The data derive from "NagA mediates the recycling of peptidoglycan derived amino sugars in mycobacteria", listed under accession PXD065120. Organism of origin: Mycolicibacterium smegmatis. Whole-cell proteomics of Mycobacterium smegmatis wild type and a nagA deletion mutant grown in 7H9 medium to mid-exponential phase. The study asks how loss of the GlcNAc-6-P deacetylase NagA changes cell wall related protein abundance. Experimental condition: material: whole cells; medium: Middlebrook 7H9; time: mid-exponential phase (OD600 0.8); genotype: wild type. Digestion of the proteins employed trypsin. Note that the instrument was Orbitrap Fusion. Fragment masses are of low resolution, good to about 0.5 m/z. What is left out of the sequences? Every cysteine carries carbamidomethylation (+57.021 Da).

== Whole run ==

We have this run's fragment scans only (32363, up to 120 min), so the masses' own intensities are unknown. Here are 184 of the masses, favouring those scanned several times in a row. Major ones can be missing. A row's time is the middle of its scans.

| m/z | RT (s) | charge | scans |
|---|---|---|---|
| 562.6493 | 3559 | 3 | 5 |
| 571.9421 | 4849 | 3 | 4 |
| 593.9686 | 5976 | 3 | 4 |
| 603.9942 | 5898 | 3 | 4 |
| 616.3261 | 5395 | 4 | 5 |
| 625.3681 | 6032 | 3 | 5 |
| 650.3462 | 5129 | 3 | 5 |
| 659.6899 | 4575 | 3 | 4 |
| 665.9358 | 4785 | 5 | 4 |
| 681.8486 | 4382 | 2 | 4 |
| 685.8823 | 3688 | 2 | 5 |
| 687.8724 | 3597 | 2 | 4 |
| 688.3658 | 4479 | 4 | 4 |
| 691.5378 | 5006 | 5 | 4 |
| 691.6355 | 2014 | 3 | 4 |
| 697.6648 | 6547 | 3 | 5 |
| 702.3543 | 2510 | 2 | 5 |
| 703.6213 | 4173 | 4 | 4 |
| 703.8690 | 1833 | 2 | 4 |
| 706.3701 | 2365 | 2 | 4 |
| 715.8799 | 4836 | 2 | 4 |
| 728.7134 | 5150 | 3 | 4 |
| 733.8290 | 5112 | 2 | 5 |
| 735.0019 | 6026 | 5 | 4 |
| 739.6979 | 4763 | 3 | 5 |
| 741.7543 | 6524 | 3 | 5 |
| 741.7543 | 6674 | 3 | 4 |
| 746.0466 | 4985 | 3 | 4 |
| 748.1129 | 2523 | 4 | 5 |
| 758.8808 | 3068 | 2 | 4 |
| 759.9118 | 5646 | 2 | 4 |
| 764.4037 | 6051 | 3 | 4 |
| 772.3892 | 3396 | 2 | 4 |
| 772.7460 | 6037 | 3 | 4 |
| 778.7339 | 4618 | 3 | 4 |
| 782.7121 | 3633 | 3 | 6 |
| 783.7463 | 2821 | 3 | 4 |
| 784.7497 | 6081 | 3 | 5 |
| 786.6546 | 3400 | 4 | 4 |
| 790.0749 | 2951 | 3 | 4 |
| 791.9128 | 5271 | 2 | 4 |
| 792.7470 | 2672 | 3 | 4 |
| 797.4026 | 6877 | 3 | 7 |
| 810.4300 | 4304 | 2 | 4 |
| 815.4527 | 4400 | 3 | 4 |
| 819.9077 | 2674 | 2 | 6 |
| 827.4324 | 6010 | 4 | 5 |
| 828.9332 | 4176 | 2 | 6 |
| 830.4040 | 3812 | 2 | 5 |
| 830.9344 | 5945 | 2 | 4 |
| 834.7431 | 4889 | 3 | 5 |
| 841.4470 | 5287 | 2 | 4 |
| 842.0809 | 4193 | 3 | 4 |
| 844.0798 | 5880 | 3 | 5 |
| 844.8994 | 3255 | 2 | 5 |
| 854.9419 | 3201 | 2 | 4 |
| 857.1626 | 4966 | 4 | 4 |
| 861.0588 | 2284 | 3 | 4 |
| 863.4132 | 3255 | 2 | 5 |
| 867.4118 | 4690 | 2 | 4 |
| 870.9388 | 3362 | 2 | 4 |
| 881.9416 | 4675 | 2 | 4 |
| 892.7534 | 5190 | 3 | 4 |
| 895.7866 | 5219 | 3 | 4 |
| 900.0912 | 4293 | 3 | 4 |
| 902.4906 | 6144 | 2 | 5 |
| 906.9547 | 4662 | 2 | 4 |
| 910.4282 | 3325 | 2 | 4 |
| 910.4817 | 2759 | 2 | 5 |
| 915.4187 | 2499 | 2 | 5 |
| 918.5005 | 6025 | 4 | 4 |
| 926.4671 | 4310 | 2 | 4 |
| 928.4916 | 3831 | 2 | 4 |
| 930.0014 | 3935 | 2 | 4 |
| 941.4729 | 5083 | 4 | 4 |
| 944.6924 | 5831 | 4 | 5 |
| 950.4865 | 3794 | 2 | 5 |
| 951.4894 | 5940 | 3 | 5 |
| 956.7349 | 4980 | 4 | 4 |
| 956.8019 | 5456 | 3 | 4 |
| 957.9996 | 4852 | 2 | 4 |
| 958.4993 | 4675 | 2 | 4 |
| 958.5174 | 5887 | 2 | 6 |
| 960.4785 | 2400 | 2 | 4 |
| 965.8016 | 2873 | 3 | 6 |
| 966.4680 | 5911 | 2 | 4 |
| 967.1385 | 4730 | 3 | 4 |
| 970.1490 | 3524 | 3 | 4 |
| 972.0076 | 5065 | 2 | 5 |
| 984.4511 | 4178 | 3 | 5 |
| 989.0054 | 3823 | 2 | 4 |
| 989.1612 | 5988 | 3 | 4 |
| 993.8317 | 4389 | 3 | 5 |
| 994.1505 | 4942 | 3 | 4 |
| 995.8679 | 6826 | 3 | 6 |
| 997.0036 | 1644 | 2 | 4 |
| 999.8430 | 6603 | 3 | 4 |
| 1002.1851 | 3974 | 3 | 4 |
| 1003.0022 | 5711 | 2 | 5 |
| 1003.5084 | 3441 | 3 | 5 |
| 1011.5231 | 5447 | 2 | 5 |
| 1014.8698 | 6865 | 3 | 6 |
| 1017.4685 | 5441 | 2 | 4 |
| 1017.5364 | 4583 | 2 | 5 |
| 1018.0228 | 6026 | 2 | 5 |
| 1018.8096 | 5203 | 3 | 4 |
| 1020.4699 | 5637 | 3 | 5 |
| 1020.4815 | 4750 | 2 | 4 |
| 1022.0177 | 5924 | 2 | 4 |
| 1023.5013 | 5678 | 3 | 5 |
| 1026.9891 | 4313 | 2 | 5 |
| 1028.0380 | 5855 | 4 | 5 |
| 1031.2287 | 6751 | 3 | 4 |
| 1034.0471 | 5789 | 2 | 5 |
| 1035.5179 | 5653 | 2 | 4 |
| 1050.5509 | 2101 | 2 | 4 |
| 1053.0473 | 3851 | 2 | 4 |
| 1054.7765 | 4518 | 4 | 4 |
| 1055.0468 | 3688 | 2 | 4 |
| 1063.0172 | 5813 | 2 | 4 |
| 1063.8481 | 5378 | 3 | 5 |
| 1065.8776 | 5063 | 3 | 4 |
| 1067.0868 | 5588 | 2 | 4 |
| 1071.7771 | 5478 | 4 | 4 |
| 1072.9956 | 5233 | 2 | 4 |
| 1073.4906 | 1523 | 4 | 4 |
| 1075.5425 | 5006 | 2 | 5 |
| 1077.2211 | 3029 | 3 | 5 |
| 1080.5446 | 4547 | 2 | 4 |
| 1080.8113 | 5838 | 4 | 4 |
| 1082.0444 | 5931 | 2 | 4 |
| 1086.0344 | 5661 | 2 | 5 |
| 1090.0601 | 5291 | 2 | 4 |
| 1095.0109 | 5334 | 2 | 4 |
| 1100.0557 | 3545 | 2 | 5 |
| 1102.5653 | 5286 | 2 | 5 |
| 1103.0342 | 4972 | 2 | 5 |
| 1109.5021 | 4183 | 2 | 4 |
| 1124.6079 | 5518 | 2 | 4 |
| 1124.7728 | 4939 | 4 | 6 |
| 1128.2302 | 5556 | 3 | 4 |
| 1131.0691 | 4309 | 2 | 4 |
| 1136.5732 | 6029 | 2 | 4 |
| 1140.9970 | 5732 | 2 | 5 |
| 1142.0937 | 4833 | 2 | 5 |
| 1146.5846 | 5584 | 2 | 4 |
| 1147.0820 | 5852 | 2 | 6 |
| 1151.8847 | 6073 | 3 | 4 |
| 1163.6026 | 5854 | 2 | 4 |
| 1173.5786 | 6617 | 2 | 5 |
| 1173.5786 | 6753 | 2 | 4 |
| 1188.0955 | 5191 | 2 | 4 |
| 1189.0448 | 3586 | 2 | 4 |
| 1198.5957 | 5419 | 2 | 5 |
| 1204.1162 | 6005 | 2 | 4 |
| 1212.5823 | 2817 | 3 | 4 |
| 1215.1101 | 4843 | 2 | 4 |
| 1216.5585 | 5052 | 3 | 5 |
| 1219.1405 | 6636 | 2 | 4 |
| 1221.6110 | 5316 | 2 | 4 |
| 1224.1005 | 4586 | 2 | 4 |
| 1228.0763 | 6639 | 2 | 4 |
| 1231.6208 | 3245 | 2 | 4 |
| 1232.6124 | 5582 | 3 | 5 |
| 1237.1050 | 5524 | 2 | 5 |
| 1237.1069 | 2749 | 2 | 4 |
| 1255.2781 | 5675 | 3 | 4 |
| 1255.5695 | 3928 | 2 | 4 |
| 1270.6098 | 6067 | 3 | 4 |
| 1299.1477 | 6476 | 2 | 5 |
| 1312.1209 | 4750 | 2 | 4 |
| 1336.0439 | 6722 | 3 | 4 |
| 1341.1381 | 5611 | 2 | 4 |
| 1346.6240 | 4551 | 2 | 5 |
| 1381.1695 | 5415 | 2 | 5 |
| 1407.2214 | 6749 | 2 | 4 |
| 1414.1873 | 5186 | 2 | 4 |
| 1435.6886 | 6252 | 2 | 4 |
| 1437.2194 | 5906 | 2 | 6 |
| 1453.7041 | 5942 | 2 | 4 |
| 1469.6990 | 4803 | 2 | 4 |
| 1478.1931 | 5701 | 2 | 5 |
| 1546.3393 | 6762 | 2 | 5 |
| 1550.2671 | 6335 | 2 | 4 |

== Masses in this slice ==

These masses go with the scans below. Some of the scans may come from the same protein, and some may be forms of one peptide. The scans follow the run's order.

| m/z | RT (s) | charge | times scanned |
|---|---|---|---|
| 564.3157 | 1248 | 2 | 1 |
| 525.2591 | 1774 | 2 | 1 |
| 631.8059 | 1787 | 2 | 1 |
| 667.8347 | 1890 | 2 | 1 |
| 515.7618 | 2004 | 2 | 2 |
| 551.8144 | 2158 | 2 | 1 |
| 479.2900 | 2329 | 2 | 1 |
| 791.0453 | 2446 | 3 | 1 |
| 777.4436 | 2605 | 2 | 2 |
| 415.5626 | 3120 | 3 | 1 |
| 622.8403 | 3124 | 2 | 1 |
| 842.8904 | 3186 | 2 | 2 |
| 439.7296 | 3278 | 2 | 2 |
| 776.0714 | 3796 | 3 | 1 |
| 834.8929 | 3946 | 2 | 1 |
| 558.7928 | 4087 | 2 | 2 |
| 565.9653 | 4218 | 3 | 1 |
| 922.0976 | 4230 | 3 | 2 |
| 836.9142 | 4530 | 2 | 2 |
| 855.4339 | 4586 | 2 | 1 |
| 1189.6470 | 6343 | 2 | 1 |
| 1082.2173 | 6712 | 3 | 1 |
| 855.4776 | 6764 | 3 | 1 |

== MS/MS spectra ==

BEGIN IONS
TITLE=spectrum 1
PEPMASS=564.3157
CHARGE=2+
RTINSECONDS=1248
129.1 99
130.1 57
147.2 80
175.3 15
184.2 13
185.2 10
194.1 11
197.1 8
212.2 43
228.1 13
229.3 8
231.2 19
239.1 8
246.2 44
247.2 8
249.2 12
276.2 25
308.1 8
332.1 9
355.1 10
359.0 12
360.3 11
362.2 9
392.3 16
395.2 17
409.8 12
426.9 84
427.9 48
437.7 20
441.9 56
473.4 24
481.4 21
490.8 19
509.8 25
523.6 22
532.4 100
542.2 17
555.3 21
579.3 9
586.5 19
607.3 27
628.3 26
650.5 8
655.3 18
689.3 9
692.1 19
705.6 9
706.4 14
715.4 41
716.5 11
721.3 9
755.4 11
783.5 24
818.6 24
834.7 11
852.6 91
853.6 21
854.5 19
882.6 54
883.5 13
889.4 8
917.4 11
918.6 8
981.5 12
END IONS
Top hit: M(+15.99)KHEIAGVVK - firm
Protein: 5-methyltetrahydropteroyltriglutamate--homocysteine methyltransferase (metE, A0R6Q9)
Annotation: y1 (147.2), y2 (246.2), y5 (473.4), y6 (586.5), y7 (715.4), y8 (852.6), y8 2+ (426.9), y9 2+ (490.8), b2 (276.2), b4 (542.2), b7 (783.5), b8 (882.6), b8 2+ (441.9), b9 (981.5), y1-H2O (129.1), b3-H2O (395.2), a7 (755.4), p-H2O 2+ (555.3), y7 isotope (716.5), y8 isotope (853.6), b8 isotope (883.5)

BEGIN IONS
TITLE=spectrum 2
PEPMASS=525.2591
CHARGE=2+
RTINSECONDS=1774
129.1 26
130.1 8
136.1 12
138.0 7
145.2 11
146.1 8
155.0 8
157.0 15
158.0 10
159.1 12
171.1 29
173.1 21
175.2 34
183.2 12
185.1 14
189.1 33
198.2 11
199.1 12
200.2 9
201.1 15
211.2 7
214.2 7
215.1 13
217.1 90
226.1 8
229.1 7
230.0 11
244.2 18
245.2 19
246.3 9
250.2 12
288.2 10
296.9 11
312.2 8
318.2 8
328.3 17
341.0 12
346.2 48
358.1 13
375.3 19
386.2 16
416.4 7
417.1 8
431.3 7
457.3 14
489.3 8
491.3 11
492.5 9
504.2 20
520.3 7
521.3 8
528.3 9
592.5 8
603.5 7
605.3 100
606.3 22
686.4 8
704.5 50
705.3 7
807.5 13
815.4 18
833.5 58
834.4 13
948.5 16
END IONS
Top hit: TDEVTESLR - firm
Protein: 5-methyltetrahydropteroyltriglutamate--homocysteine methyltransferase (metE, A0R6Q9)
Annotation: y1 (175.2), y2 (288.2), y3 (375.3), y4 (504.2), y5 (605.3), y6 (704.5), y7 (833.5), y8 (948.5), b2 (217.1), b3 (346.2), b2-H2O (199.1), b3-H2O (328.3), b5-H2O (528.3), a2 (189.1), a3 (318.2), y5 isotope (606.3), y6 isotope (705.3), y7 isotope (834.4)

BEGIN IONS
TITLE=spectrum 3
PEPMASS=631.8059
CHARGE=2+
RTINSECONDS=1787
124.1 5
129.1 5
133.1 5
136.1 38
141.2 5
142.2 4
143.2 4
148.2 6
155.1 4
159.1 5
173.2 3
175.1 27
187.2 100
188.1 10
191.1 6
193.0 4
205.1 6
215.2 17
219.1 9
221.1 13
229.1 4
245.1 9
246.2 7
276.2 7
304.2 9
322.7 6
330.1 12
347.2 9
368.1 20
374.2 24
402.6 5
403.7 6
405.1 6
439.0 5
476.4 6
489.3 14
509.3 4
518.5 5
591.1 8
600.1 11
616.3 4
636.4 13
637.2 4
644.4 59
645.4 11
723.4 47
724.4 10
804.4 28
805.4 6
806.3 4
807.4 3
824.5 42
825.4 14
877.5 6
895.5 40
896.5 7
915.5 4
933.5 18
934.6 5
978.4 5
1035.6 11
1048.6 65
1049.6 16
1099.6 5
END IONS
Top hit: TIDECPTVTAR - firm
Protein: citrate synthase (unknown stereospecificity) (MSMEG_5676, A0R421)
Annotation: y1 (175.1), y3 (347.2), y6 (644.4), y7 (804.4), y8 (933.5), y9 (1048.6), b2 (215.2), b3 (330.1), y2-NH3 (229.1), y8-H2O (915.5), a2 (187.2), y6 isotope (645.4), y7 isotope (805.4), y8 isotope (934.6), y9 isotope (1049.6)

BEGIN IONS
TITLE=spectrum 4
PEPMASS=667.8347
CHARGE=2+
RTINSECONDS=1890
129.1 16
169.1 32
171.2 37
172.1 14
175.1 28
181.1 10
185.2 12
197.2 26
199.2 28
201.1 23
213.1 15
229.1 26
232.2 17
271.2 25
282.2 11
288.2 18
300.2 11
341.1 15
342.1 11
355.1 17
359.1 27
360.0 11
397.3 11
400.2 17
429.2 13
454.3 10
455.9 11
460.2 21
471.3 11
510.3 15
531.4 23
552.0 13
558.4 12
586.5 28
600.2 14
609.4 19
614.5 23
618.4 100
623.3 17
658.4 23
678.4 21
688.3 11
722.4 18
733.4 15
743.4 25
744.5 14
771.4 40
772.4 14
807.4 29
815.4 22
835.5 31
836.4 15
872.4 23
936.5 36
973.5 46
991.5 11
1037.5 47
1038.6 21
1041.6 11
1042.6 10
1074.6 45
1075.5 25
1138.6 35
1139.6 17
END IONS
Top hit: VPTTEEM(+15.99)ATALR - firm
Protein: 5-methyltetrahydropteroyltriglutamate--homocysteine methyltransferase (metE, A0R6Q9)
Annotation: y1 (175.1), y2 (288.2), y4 (460.2), y5 (531.4), y6 (678.4), y7 (807.4), y8 (936.5), y9 (1037.5), y10 (1138.6), y11 2+ (618.4), b2 (197.2), y2-NH3 (271.2), b5-H2O (510.3), a2 (169.1), y9 isotope (1038.6), y10 isotope (1139.6)

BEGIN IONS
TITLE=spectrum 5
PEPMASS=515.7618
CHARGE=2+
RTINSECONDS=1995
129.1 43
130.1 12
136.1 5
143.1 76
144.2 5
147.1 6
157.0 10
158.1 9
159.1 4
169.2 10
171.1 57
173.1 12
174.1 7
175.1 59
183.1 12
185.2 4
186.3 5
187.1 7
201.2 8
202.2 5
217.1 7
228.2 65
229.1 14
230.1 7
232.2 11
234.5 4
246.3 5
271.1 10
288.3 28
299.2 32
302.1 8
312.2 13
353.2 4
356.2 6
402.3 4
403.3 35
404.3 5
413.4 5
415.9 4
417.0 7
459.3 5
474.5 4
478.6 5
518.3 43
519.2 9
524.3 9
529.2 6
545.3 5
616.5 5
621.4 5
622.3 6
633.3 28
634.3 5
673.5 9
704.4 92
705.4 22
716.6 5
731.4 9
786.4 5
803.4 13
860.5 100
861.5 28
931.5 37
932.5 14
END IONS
Top hit: VAGVADDLDR - firm
Protein: 5-methyltetrahydropteroyltriglutamate--homocysteine methyltransferase (metE, A0R6Q9)
Annotation: y1 (175.1), y3 (403.3), y4 (518.3), y5 (633.3), y6 (704.4), y7 (803.4), y7 2+ (402.3), y8 (860.5), y9 (931.5), b2 (171.1), b3 (228.2), y7-NH3 (786.4), a2 (143.1), y3 isotope (404.3), y4 isotope (519.2), y5 isotope (634.3), y6 isotope (705.4), y8 isotope (861.5), y9 isotope (932.5)

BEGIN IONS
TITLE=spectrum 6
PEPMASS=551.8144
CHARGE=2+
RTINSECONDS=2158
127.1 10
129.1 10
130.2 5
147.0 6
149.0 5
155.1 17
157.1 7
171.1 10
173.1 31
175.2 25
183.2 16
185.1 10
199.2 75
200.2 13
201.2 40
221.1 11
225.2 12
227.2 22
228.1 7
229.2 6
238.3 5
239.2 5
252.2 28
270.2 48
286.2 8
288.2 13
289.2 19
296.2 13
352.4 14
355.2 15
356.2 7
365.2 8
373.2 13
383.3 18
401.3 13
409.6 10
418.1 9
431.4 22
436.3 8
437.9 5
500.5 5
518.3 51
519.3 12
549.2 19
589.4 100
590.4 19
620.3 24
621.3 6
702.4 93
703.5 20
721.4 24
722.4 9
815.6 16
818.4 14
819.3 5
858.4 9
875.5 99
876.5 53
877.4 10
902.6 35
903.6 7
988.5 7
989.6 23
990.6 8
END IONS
Top hit: LSSILASGAQR - firm
Protein: 5-methyltetrahydropteroyltriglutamate--homocysteine methyltransferase (metE, A0R6Q9)
Annotation: y1 (175.2), y4 (431.4), y5 (518.3), y6 (589.4), y7 (702.4), y8 (815.6), y9 (902.6), y10 (989.6), b2 (201.2), b3 (288.2), b4 (401.3), y1-H2O (157.1), b2-H2O (183.2), b3-H2O (270.2), b4-H2O (383.3), a2 (173.1), a4 (373.2), y5 isotope (519.3), y6 isotope (590.4), y7 isotope (703.5), y9 isotope (903.6), y10 isotope (990.6)

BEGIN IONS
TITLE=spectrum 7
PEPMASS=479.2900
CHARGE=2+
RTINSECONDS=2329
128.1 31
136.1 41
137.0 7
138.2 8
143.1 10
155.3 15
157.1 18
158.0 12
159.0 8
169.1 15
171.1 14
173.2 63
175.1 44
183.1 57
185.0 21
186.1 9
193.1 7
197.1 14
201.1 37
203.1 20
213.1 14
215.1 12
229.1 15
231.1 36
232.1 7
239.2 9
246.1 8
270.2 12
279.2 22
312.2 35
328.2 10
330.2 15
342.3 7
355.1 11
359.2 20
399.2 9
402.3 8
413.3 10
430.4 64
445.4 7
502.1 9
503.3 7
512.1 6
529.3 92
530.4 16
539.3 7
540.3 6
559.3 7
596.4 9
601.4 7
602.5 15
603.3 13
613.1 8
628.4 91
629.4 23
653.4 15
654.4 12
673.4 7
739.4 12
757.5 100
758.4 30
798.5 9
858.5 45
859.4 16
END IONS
Top hit: VTEVVALAR - firm
Protein: 5-methyltetrahydropteroyltriglutamate--homocysteine methyltransferase (metE, A0R6Q9)
Annotation: y1 (175.1), y2 (246.1), y3 (359.2), y4 (430.4), y5 (529.3), y6 (628.4), y7 (757.5), y8 (858.5), b2 (201.1), b3 (330.2), y1-H2O (157.1), y2-NH3 (229.1), y3-NH3 (342.3), y7-H2O (739.4), b2-H2O (183.1), b3-H2O (312.2), a2 (173.2), y5 isotope (530.4), y6 isotope (629.4), y7 isotope (758.4), y8 isotope (859.4)

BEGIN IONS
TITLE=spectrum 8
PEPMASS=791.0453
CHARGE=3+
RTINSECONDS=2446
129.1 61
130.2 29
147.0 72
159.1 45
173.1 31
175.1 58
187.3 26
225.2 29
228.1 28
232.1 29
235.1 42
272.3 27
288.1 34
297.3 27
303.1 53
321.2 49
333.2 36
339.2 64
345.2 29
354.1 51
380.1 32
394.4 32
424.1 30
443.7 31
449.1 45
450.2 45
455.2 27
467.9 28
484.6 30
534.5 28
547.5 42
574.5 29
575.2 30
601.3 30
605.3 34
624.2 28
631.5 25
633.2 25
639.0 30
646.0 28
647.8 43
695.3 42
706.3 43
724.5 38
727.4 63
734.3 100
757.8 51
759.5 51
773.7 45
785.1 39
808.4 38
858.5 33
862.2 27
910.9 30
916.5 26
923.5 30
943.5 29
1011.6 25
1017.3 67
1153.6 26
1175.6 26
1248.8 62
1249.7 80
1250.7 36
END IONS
Top hit: NSHPDVHVFEVDHPQTQAWK - firm
Protein: S-adenosyl-L-methionine-dependent methyltransferase (MSMEG_3424, A0QXU0)
Annotation: y1 (147.0), y2 (333.2), y5 (633.2), y7 (858.5), y10 2+ (605.3), y15 2+ (910.9), y17 2+ (1017.3), b3 (339.2), b7 2+ (394.4), b8 2+ (443.7), b11 2+ (631.5), b13 2+ (757.8), y1-H2O (129.1), b3-H2O (321.2), p-H2O 3+ (785.1), imm(W) (159.1)

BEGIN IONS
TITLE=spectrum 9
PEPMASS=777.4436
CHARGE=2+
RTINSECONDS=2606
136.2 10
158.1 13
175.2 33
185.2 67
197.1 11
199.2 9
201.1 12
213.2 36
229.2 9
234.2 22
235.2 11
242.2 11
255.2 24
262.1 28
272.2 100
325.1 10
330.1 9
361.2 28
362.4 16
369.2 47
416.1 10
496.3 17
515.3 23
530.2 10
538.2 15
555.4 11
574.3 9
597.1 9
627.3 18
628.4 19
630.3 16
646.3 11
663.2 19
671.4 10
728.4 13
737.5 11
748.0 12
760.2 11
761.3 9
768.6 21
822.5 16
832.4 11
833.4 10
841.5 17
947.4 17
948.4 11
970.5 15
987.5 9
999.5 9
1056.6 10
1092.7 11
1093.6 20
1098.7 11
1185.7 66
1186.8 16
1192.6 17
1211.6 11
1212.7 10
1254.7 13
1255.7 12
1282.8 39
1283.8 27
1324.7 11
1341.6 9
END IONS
Top hit: LVRPSAIYVGPEPR - firm
Protein: citrate synthase (unknown stereospecificity) (MSMEG_5676, A0R421)
Annotation: y1 (175.2), y2 (272.2), y5 (555.4), y11 (1185.7), y12 (1341.6), y12 2+ (671.4), b2 (213.2), b3 (369.2), b7 (737.5), b9 (999.5), b10 (1056.6), b12 (1282.8), y2-NH3 (255.2), a2 (185.2), p-H2O 2+ (768.6), imm(Y) (136.2), y11 isotope (1186.8), b12 isotope (1283.8)

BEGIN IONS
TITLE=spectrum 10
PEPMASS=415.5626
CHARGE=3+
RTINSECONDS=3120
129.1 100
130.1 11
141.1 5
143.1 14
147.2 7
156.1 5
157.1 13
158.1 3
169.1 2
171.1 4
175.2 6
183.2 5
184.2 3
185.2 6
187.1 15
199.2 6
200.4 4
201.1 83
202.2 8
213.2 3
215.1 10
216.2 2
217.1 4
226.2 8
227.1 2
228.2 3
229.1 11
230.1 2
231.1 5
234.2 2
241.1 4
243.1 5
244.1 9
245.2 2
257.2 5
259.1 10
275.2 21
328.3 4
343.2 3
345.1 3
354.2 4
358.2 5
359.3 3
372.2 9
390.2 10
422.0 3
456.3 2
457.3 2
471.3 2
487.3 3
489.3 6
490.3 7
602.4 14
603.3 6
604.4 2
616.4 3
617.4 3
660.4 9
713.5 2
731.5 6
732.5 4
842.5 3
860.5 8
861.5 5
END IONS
Top hit: GVDIEELVDKK - firm
Protein: citrate synthase (unknown stereospecificity) (MSMEG_5676, A0R421)
Annotation: y1 (147.2), y2 (275.2), y3 (390.2), y4 (489.3), y5 (602.4), y5 3+ (201.1), y6 (731.5), y7 (860.5), y8 2+ (487.3), b2 (157.1), y2-H2O (257.2), y3-H2O (372.2), y4-H2O (471.3), a3 (244.1), a2 or y1-H2O (129.1), y5 isotope (603.3), y7 isotope (861.5)

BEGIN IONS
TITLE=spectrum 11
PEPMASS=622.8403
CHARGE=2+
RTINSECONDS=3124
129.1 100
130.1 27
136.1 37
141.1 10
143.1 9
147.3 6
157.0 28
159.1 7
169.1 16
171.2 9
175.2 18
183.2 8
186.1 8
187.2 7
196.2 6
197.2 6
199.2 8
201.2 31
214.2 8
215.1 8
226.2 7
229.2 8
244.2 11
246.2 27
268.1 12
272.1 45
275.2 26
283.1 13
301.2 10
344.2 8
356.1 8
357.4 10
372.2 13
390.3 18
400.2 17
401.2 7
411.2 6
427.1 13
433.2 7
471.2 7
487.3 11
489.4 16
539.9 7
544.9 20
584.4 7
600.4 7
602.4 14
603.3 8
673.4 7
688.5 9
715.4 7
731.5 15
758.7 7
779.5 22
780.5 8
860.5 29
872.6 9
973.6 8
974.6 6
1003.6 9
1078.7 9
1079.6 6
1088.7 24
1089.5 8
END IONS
The same neutral mass as scan 10, in a different charge state and at about the same time. Shared peaks include scan 10's y1, y2, y3, y4, y5, y6, y7 and y8 2+.
Top hit: GVDIEELVDKK - firm
Protein: citrate synthase (unknown stereospecificity) (MSMEG_5676, A0R421)
Annotation: y1 (147.3), y2 (275.2), y3 (390.3), y4 (489.4), y5 (602.4), y6 (731.5), y7 (860.5), y8 (973.6), y8 2+ (487.3), y9 (1088.7), y9 2+ (544.9), b2 (157.0), b3 (272.1), y3-H2O (372.2), y4-H2O (471.2), y5-H2O (584.4), a2 (129.1), a3 (244.2), y9 isotope (1089.5)

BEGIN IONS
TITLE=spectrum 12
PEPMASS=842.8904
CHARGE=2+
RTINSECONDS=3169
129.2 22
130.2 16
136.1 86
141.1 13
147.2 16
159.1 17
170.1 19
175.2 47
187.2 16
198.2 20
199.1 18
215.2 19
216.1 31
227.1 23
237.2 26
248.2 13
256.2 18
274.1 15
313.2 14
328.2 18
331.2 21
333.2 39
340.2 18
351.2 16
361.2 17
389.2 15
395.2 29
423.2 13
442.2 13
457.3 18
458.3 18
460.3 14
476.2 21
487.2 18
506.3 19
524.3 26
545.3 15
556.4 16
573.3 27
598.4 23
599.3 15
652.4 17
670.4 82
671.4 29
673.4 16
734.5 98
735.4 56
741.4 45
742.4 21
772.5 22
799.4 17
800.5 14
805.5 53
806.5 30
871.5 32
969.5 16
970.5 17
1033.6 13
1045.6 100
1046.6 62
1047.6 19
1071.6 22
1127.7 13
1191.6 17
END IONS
Top hit: GGTYDGTDIAPLEM(+15.99)TK - firm
Protein: 5-methyltetrahydropteroyltriglutamate--homocysteine methyltransferase (metE, A0R6Q9)
Annotation: y1 (147.2), y2 (248.2), y3 (395.2), y4 (524.3), y6 (734.5), y7 (805.5), y9 (1033.6), y11 (1191.6), b3 (216.1), y1-H2O (129.2), b3-H2O (198.2), b4-H2O (361.2), b5-H2O (476.2), a4 (351.2), imm(Y) (136.1), y6 isotope (735.4), y7 isotope (806.5)

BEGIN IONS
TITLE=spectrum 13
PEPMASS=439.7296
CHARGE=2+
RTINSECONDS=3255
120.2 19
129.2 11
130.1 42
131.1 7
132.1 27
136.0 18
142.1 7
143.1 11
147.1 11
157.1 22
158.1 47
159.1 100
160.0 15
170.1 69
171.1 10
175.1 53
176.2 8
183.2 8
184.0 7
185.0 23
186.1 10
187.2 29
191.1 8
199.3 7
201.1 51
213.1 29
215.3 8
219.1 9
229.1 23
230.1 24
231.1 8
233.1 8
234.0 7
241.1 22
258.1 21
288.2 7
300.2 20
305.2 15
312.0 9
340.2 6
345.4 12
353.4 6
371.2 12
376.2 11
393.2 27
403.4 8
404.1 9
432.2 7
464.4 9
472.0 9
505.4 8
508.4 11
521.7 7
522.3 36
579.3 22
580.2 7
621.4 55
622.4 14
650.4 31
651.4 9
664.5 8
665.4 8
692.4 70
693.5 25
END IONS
Top hit: WAVEAFR - firm
Protein: 5-methyltetrahydropteroyltriglutamate--homocysteine methyltransferase (metE, A0R6Q9)
Annotation: y1 (175.1), y3 (393.2), y4 (522.3), y5 (621.4), y6 (692.4), b2 (258.1), y1-NH3 (158.1), y2-NH3 (305.2), y3-NH3 (376.2), b3-NH3 (340.2), a2 (230.1), imm(F) (120.2), y5 isotope (622.4), y6 isotope (693.5)

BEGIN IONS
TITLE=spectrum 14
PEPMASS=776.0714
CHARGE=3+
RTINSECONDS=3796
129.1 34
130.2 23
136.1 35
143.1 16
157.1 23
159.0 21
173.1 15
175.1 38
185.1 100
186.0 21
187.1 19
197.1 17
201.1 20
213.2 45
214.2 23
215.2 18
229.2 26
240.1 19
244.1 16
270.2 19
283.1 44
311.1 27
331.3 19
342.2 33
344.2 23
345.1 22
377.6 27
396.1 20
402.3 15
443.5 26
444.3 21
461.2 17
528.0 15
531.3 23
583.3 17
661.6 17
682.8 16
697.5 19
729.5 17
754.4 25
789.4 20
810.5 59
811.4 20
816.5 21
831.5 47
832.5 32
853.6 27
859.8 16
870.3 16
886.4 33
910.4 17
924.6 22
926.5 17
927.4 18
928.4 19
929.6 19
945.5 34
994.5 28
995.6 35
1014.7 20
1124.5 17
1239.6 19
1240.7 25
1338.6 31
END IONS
Top hit: RGGEVVVGVATDQIESPTADLGR - firm
Protein: Dihydrodipicolinate synthase family protein (MSMEI_4064, I7G4H7)
Annotation: y1 (175.1), y5 (531.3), y7 (729.5), y8 (816.5), y9 (945.5), b3 2+ (136.1), b7 (697.5), b8 (754.4), b9 (853.6), b10 (924.6), y1-H2O (157.1), b2-NH3 (197.1), a1 (129.1)

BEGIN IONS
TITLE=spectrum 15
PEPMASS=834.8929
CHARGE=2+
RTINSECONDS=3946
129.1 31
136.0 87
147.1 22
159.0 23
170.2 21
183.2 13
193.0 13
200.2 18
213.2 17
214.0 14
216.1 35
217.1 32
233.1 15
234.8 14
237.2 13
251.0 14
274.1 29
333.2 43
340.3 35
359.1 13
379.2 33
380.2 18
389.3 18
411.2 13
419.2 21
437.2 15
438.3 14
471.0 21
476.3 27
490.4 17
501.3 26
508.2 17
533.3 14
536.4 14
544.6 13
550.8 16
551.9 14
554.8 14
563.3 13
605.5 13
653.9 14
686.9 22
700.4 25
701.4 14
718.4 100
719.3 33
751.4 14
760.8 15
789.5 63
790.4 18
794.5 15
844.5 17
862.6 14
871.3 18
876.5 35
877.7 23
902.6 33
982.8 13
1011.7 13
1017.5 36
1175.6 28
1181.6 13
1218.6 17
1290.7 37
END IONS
Relative to scan 12, this peptide measures about 15.99 Da lighter. The peaks in common include that scan's b3 and y1. Moved by the same mass: that scan's y4 to 508.2, y6 to 718.4, y7 to 789.5, y9 to 1017.5, y11 to 1175.6.
Top hit: GGTYDGTDIAPLEMTK - firm
Protein: 5-methyltetrahydropteroyltriglutamate--homocysteine methyltransferase (metE, A0R6Q9)
Annotation: y1 (147.1), y4 (508.2), y6 (718.4), y7 (789.5), y8 (902.6), y9 (1017.5), y11 (1175.6), y12 (1290.7), b3 (216.1), y1-H2O (129.1), y6-H2O (700.4), b5-H2O (476.3), b6-H2O (533.3), y3 or b4 (379.2), imm(Y) (136.0), y6 isotope (719.3), y7 isotope (790.4)

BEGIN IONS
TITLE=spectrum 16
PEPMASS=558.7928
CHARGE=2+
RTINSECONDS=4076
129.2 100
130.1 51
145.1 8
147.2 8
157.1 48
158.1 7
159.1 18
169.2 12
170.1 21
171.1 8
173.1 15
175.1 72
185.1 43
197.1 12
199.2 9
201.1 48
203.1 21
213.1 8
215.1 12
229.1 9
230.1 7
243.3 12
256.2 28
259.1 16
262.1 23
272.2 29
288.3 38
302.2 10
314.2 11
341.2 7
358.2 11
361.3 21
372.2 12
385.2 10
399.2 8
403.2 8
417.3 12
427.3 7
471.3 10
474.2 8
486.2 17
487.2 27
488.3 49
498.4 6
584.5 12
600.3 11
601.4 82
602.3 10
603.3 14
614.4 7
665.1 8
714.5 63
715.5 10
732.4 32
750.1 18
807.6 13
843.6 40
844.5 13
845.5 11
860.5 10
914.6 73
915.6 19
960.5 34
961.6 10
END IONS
Against scan 10, the neutral mass is about 128.09 Da lighter. The peaks in common include that scan's b2 and y1. Moved by the same mass: that scan's y3 to 262.1 (y2 here), y4 to 361.3 (y3 here), y5 to 474.2 (y4 here), y6 to 603.3 (y5 here), y7 to 732.4 (y6 here).
Top hit: GVDIEELVDK - firm
Protein: citrate synthase (unknown stereospecificity) (MSMEG_5676, A0R421)
Annotation: y1 (147.2), y2 (262.1), y3 (361.3), y4 (474.2), y5 (603.3), y5 2+ (302.2), y6 (732.4), y7 (845.5), y8 (960.5), b2 (157.1), b3 (272.2), b4 (385.2), a2 (129.2), a5 (486.2), y8 isotope (961.6)

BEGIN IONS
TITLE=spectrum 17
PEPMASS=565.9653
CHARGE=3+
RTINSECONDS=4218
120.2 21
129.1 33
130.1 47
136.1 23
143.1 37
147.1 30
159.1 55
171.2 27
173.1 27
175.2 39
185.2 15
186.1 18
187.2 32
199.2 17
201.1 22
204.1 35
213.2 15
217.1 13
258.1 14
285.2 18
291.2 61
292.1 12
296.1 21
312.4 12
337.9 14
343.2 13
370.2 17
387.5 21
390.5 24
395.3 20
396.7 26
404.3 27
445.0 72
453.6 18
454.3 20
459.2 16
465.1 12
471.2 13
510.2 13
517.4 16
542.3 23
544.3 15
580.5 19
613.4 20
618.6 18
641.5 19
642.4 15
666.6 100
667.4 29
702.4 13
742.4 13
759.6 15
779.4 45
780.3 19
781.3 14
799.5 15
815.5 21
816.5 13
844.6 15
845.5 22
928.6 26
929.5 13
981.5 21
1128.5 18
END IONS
Top hit: VAGGLGLFSDPDLAAHR - good
Protein: Dihydrodipicolinate synthase family protein (MSMEI_4064, I7G4H7)
Annotation: y1 (175.2), y2 (312.4), y4 (454.3), y7 (779.4), y7 2+ (390.5), y9 (981.5), y10 (1128.5), b2 (171.2), b4 (285.2), b10 2+ (459.2), a2 (143.1), imm(F) (120.2), y7 isotope (780.3)

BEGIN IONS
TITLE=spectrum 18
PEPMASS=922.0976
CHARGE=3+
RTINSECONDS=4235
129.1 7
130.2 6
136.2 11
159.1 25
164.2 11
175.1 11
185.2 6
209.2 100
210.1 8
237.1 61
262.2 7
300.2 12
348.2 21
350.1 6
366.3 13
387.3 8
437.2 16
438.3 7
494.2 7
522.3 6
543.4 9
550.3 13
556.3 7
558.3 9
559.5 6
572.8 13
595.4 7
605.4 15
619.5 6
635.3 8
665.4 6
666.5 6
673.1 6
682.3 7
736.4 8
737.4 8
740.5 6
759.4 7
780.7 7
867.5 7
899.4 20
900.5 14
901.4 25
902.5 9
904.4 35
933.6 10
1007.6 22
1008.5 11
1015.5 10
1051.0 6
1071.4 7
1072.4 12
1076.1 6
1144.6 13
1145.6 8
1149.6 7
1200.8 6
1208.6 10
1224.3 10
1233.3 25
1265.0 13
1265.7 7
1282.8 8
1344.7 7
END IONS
Top hit: HVEAIDAYWVTAAEHGM(+15.99)NASTFTAR - firm
Protein: citrate synthase (unknown stereospecificity) (MSMEG_5676, A0R421)
Annotation: y1 (175.1), y4 (494.2), y5 (595.4), y6 (682.3), y8 (867.5), y10 (1071.4), y11 (1208.6), y14 2+ (740.5), y17 2+ (933.6), y19 2+ (1051.0), y23 2+ (1265.0), b2 (237.1), b3 (366.3), b4 (437.2), b5 (550.3), b7 (736.4), b8 (899.4), b9 2+ (543.4), b3-H2O (348.2), a2 (209.2), a5 (522.3), imm(Y) (136.2), imm(W) (159.1), b8 isotope (900.5)

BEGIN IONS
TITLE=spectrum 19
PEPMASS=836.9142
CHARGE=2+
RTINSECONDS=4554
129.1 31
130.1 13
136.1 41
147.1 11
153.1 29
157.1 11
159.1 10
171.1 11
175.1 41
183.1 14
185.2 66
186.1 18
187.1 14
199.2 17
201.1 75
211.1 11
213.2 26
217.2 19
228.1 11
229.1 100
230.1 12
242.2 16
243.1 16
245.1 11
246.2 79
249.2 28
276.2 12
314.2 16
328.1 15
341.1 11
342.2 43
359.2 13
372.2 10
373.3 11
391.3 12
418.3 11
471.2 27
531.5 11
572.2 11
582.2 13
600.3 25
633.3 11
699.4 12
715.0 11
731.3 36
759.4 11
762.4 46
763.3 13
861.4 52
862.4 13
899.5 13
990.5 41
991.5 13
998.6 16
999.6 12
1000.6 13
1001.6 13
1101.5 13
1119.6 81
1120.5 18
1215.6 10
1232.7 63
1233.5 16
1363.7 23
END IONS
Top hit: VLPMIEEVENTGDAR - firm
Protein: citrate synthase (unknown stereospecificity) (MSMEG_5676, A0R421)
Annotation: y1 (175.1), y2 (246.2), y4 (418.3), y6 (633.3), y7 (762.4), y8 (861.4), y9 (990.5), y10 (1119.6), y11 (1232.7), y12 (1363.7), y13 2+ (731.3), b2 (213.2), y1-H2O (157.1), y2-H2O (228.1), y2-NH3 (229.1), y10-H2O (1101.5), y11-NH3 (1215.6), a2 (185.2), y7 isotope (763.3), y8 isotope (862.4), y9 isotope (991.5), y10 isotope (1120.5), y11 isotope (1233.5)

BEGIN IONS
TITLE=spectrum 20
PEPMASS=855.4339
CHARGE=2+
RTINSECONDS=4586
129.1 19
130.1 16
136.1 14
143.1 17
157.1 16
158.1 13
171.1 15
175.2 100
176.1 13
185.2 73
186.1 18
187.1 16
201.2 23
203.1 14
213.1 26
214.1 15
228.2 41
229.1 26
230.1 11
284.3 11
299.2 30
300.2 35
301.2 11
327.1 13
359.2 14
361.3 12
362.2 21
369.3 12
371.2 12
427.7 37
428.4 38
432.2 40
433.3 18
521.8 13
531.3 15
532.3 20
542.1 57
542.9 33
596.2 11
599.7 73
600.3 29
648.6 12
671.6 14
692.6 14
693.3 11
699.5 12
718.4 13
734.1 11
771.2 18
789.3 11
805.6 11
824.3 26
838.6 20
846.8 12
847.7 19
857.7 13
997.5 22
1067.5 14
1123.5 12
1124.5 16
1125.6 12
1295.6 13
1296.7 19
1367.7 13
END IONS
Compared with scan 5, this peptide measures about 679.34 Da heavier. Recurring here: scan 5's b2, b3 and y1.
Top hit: VAGVADDLDRYFAAAR - good
Protein: 5-methyltetrahydropteroyltriglutamate--homocysteine methyltransferase (metE, A0R6Q9)
Annotation: y1 (175.2), y9 2+ (542.1), y10 2+ (599.7), y12 2+ (692.6), b2 (171.1), b3 (228.2), b4 (327.1), y1-H2O (157.1), y3-NH3 (300.2), y4-NH3 (371.2), y11-NH3 (1295.6), a2 (143.1), a7 (600.3), a4 or y3-H2O (299.2), imm(Y) (136.1)

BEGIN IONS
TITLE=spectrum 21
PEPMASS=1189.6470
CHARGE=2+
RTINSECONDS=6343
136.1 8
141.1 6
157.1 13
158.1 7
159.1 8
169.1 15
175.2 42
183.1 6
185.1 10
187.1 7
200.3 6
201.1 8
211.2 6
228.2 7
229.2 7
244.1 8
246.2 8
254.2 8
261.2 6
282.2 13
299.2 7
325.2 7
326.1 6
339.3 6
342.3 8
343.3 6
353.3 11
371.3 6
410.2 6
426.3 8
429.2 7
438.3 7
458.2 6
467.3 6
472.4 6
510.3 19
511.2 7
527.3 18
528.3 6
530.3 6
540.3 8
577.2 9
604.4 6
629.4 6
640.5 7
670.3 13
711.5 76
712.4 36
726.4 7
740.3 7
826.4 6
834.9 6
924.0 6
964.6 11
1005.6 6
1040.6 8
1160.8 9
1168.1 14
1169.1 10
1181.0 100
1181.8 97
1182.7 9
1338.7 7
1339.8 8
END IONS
Top hit: RPALFVASYFGELTDALPALAR - firm
Protein: 5-methyltetrahydropteroyltriglutamate--homocysteine methyltransferase (metE, A0R6Q9)
Annotation: y1 (175.2), y2 (246.2), y5 (527.3), y6 (640.5), y7 (711.5), y8 (826.4), y10 (1040.6), b2 (254.2), b3 (325.2), b4 (438.3), b9 (1005.6), b12 (1338.7), y1-H2O (157.1), y2-H2O (228.2), y3-NH3 (342.3), y5-NH3 (510.3), a4 (410.2), p-H2O 2+ (1181.0), imm(Y) (136.1), y5-NH3 isotope (511.2), y5 isotope (528.3), y7 isotope (712.4), b12 isotope (1339.8)

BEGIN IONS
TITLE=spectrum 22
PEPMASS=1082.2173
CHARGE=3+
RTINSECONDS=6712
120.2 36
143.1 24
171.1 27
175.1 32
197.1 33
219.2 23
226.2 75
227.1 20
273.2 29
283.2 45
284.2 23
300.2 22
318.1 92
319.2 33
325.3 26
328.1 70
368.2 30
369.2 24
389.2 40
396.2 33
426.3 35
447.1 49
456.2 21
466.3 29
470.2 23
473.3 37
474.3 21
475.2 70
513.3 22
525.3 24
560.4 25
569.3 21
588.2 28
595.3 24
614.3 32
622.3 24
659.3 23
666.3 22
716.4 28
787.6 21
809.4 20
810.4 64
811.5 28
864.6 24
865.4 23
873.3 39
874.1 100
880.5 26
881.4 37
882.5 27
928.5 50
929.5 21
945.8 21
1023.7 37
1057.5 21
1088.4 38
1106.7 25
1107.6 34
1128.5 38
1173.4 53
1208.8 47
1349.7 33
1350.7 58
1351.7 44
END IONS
Top hit: AAVPDDFIAGLEGVVAFTTEIAEPDKDGGALR - good
Protein: citrate synthase (unknown stereospecificity) (MSMEG_5676, A0R421)
Annotation: y1 (175.1), y5 (473.3), y6 (588.2), y9 (928.5), y10 (1057.5), y11 (1128.5), y18 2+ (945.8), y20 2+ (1023.7), y21 2+ (1088.4), y23 2+ (1173.4), y24 2+ (1208.8), b2 (143.1), b6 (569.3), y5-NH3 (456.2), y7 or b7 (716.4), imm(F) (120.2), y9 isotope (929.5)

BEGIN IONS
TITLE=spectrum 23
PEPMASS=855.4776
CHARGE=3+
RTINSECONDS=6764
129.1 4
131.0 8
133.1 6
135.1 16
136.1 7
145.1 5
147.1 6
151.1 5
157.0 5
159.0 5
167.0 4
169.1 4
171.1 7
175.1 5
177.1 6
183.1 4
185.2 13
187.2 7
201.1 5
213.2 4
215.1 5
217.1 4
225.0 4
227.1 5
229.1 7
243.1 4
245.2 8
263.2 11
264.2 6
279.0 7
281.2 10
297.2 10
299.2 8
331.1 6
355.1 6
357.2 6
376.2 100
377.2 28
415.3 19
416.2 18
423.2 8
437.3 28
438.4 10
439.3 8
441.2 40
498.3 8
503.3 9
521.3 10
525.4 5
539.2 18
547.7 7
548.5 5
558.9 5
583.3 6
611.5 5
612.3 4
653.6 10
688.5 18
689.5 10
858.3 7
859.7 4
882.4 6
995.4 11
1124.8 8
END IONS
Top hit: TPVEAIGVDLVAGTAAAVAAVPELTTK - good
Protein: 5-methyltetrahydropteroyltriglutamate--homocysteine methyltransferase (metE, A0R6Q9)
Annotation: y1 (147.1), y3 2+ (175.1), y6 (688.5), b5 (498.3), b6 (611.5), b9 (882.4), b10 (995.4), y1-H2O (129.1), b14-H2O 2+ (653.6), a2 (171.1), y6 isotope (689.5)

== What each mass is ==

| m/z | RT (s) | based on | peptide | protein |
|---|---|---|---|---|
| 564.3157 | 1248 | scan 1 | M(+15.99)KHEIAGVVK | metE |
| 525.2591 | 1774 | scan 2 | TDEVTESLR | metE |
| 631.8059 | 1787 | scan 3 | TIDECPTVTAR | citrate synthase (unknown stereospecificity) (A0R421) |
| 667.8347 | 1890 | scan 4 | VPTTEEM(+15.99)ATALR | metE |
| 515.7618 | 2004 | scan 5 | VAGVADDLDR | metE |
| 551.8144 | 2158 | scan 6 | LSSILASGAQR | metE |
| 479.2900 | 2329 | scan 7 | VTEVVALAR | metE |
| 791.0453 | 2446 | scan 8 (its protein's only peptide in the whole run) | NSHPDVHVFEVDHPQTQAWK | S-adenosyl-L-methionine-dependent methyltransferase (A0QXU0) (rests on one peptide) |
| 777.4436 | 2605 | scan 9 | LVRPSAIYVGPEPR | citrate synthase (unknown stereospecificity) (A0R421) |
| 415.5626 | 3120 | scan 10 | GVDIEELVDKK | citrate synthase (unknown stereospecificity) (A0R421) |
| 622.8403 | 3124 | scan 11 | GVDIEELVDKK | citrate synthase (unknown stereospecificity) (A0R421) |
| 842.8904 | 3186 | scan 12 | GGTYDGTDIAPLEM(+15.99)TK | metE |
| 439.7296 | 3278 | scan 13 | WAVEAFR | metE |
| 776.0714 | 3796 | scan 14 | RGGEVVVGVATDQIESPTADLGR | Dihydrodipicolinate synthase family protein (I7G4H7) |
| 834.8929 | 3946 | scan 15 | GGTYDGTDIAPLEMTK | metE |
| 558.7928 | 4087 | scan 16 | GVDIEELVDK | citrate synthase (unknown stereospecificity) (A0R421) |
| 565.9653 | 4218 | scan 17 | VAGGLGLFSDPDLAAHR | Dihydrodipicolinate synthase family protein (I7G4H7) |
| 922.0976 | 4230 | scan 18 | HVEAIDAYWVTAAEHGM(+15.99)NASTFTAR | citrate synthase (unknown stereospecificity) (A0R421) |
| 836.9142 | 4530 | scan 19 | VLPMIEEVENTGDAR | citrate synthase (unknown stereospecificity) (A0R421) |
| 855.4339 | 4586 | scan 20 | VAGVADDLDRYFAAAR | metE |
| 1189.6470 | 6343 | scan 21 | RPALFVASYFGELTDALPALAR | metE |
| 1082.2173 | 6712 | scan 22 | AAVPDDFIAGLEGVVAFTTEIAEPDKDGGALR | citrate synthase (unknown stereospecificity) (A0R421) |
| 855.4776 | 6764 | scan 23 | TPVEAIGVDLVAGTAAAVAAVPELTTK | metE |

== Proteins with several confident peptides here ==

- Scans 1, 2, 4, 5, 6, 7, 12, 13, 15, 20, 21 and 23: 11 peptides of 5-methyltetrahydropteroyltriglutamate--homocysteine methyltransferase (metE, A0R6Q9). These scans cover residues 98-129, 250-298, 368-376, 414-424, 478-487, 637-643, 715-726 and 750-758 of its 771 residues.
- Scans 3, 9, 10, 11, 16, 18, 19 and 22: 7 peptides of citrate synthase (unknown stereospecificity) (MSMEG_5676, A0R421). These scans cover residues 2-33, 36-46, 139-149, 162-186, 218-232 and 345-358 of its 377 residues.
- Scans 14 and 17: 2 peptides of Dihydrodipicolinate synthase family protein (MSMEI_4064, I7G4H7). These scans cover residues 110-132 and 359-375 of its 387 residues.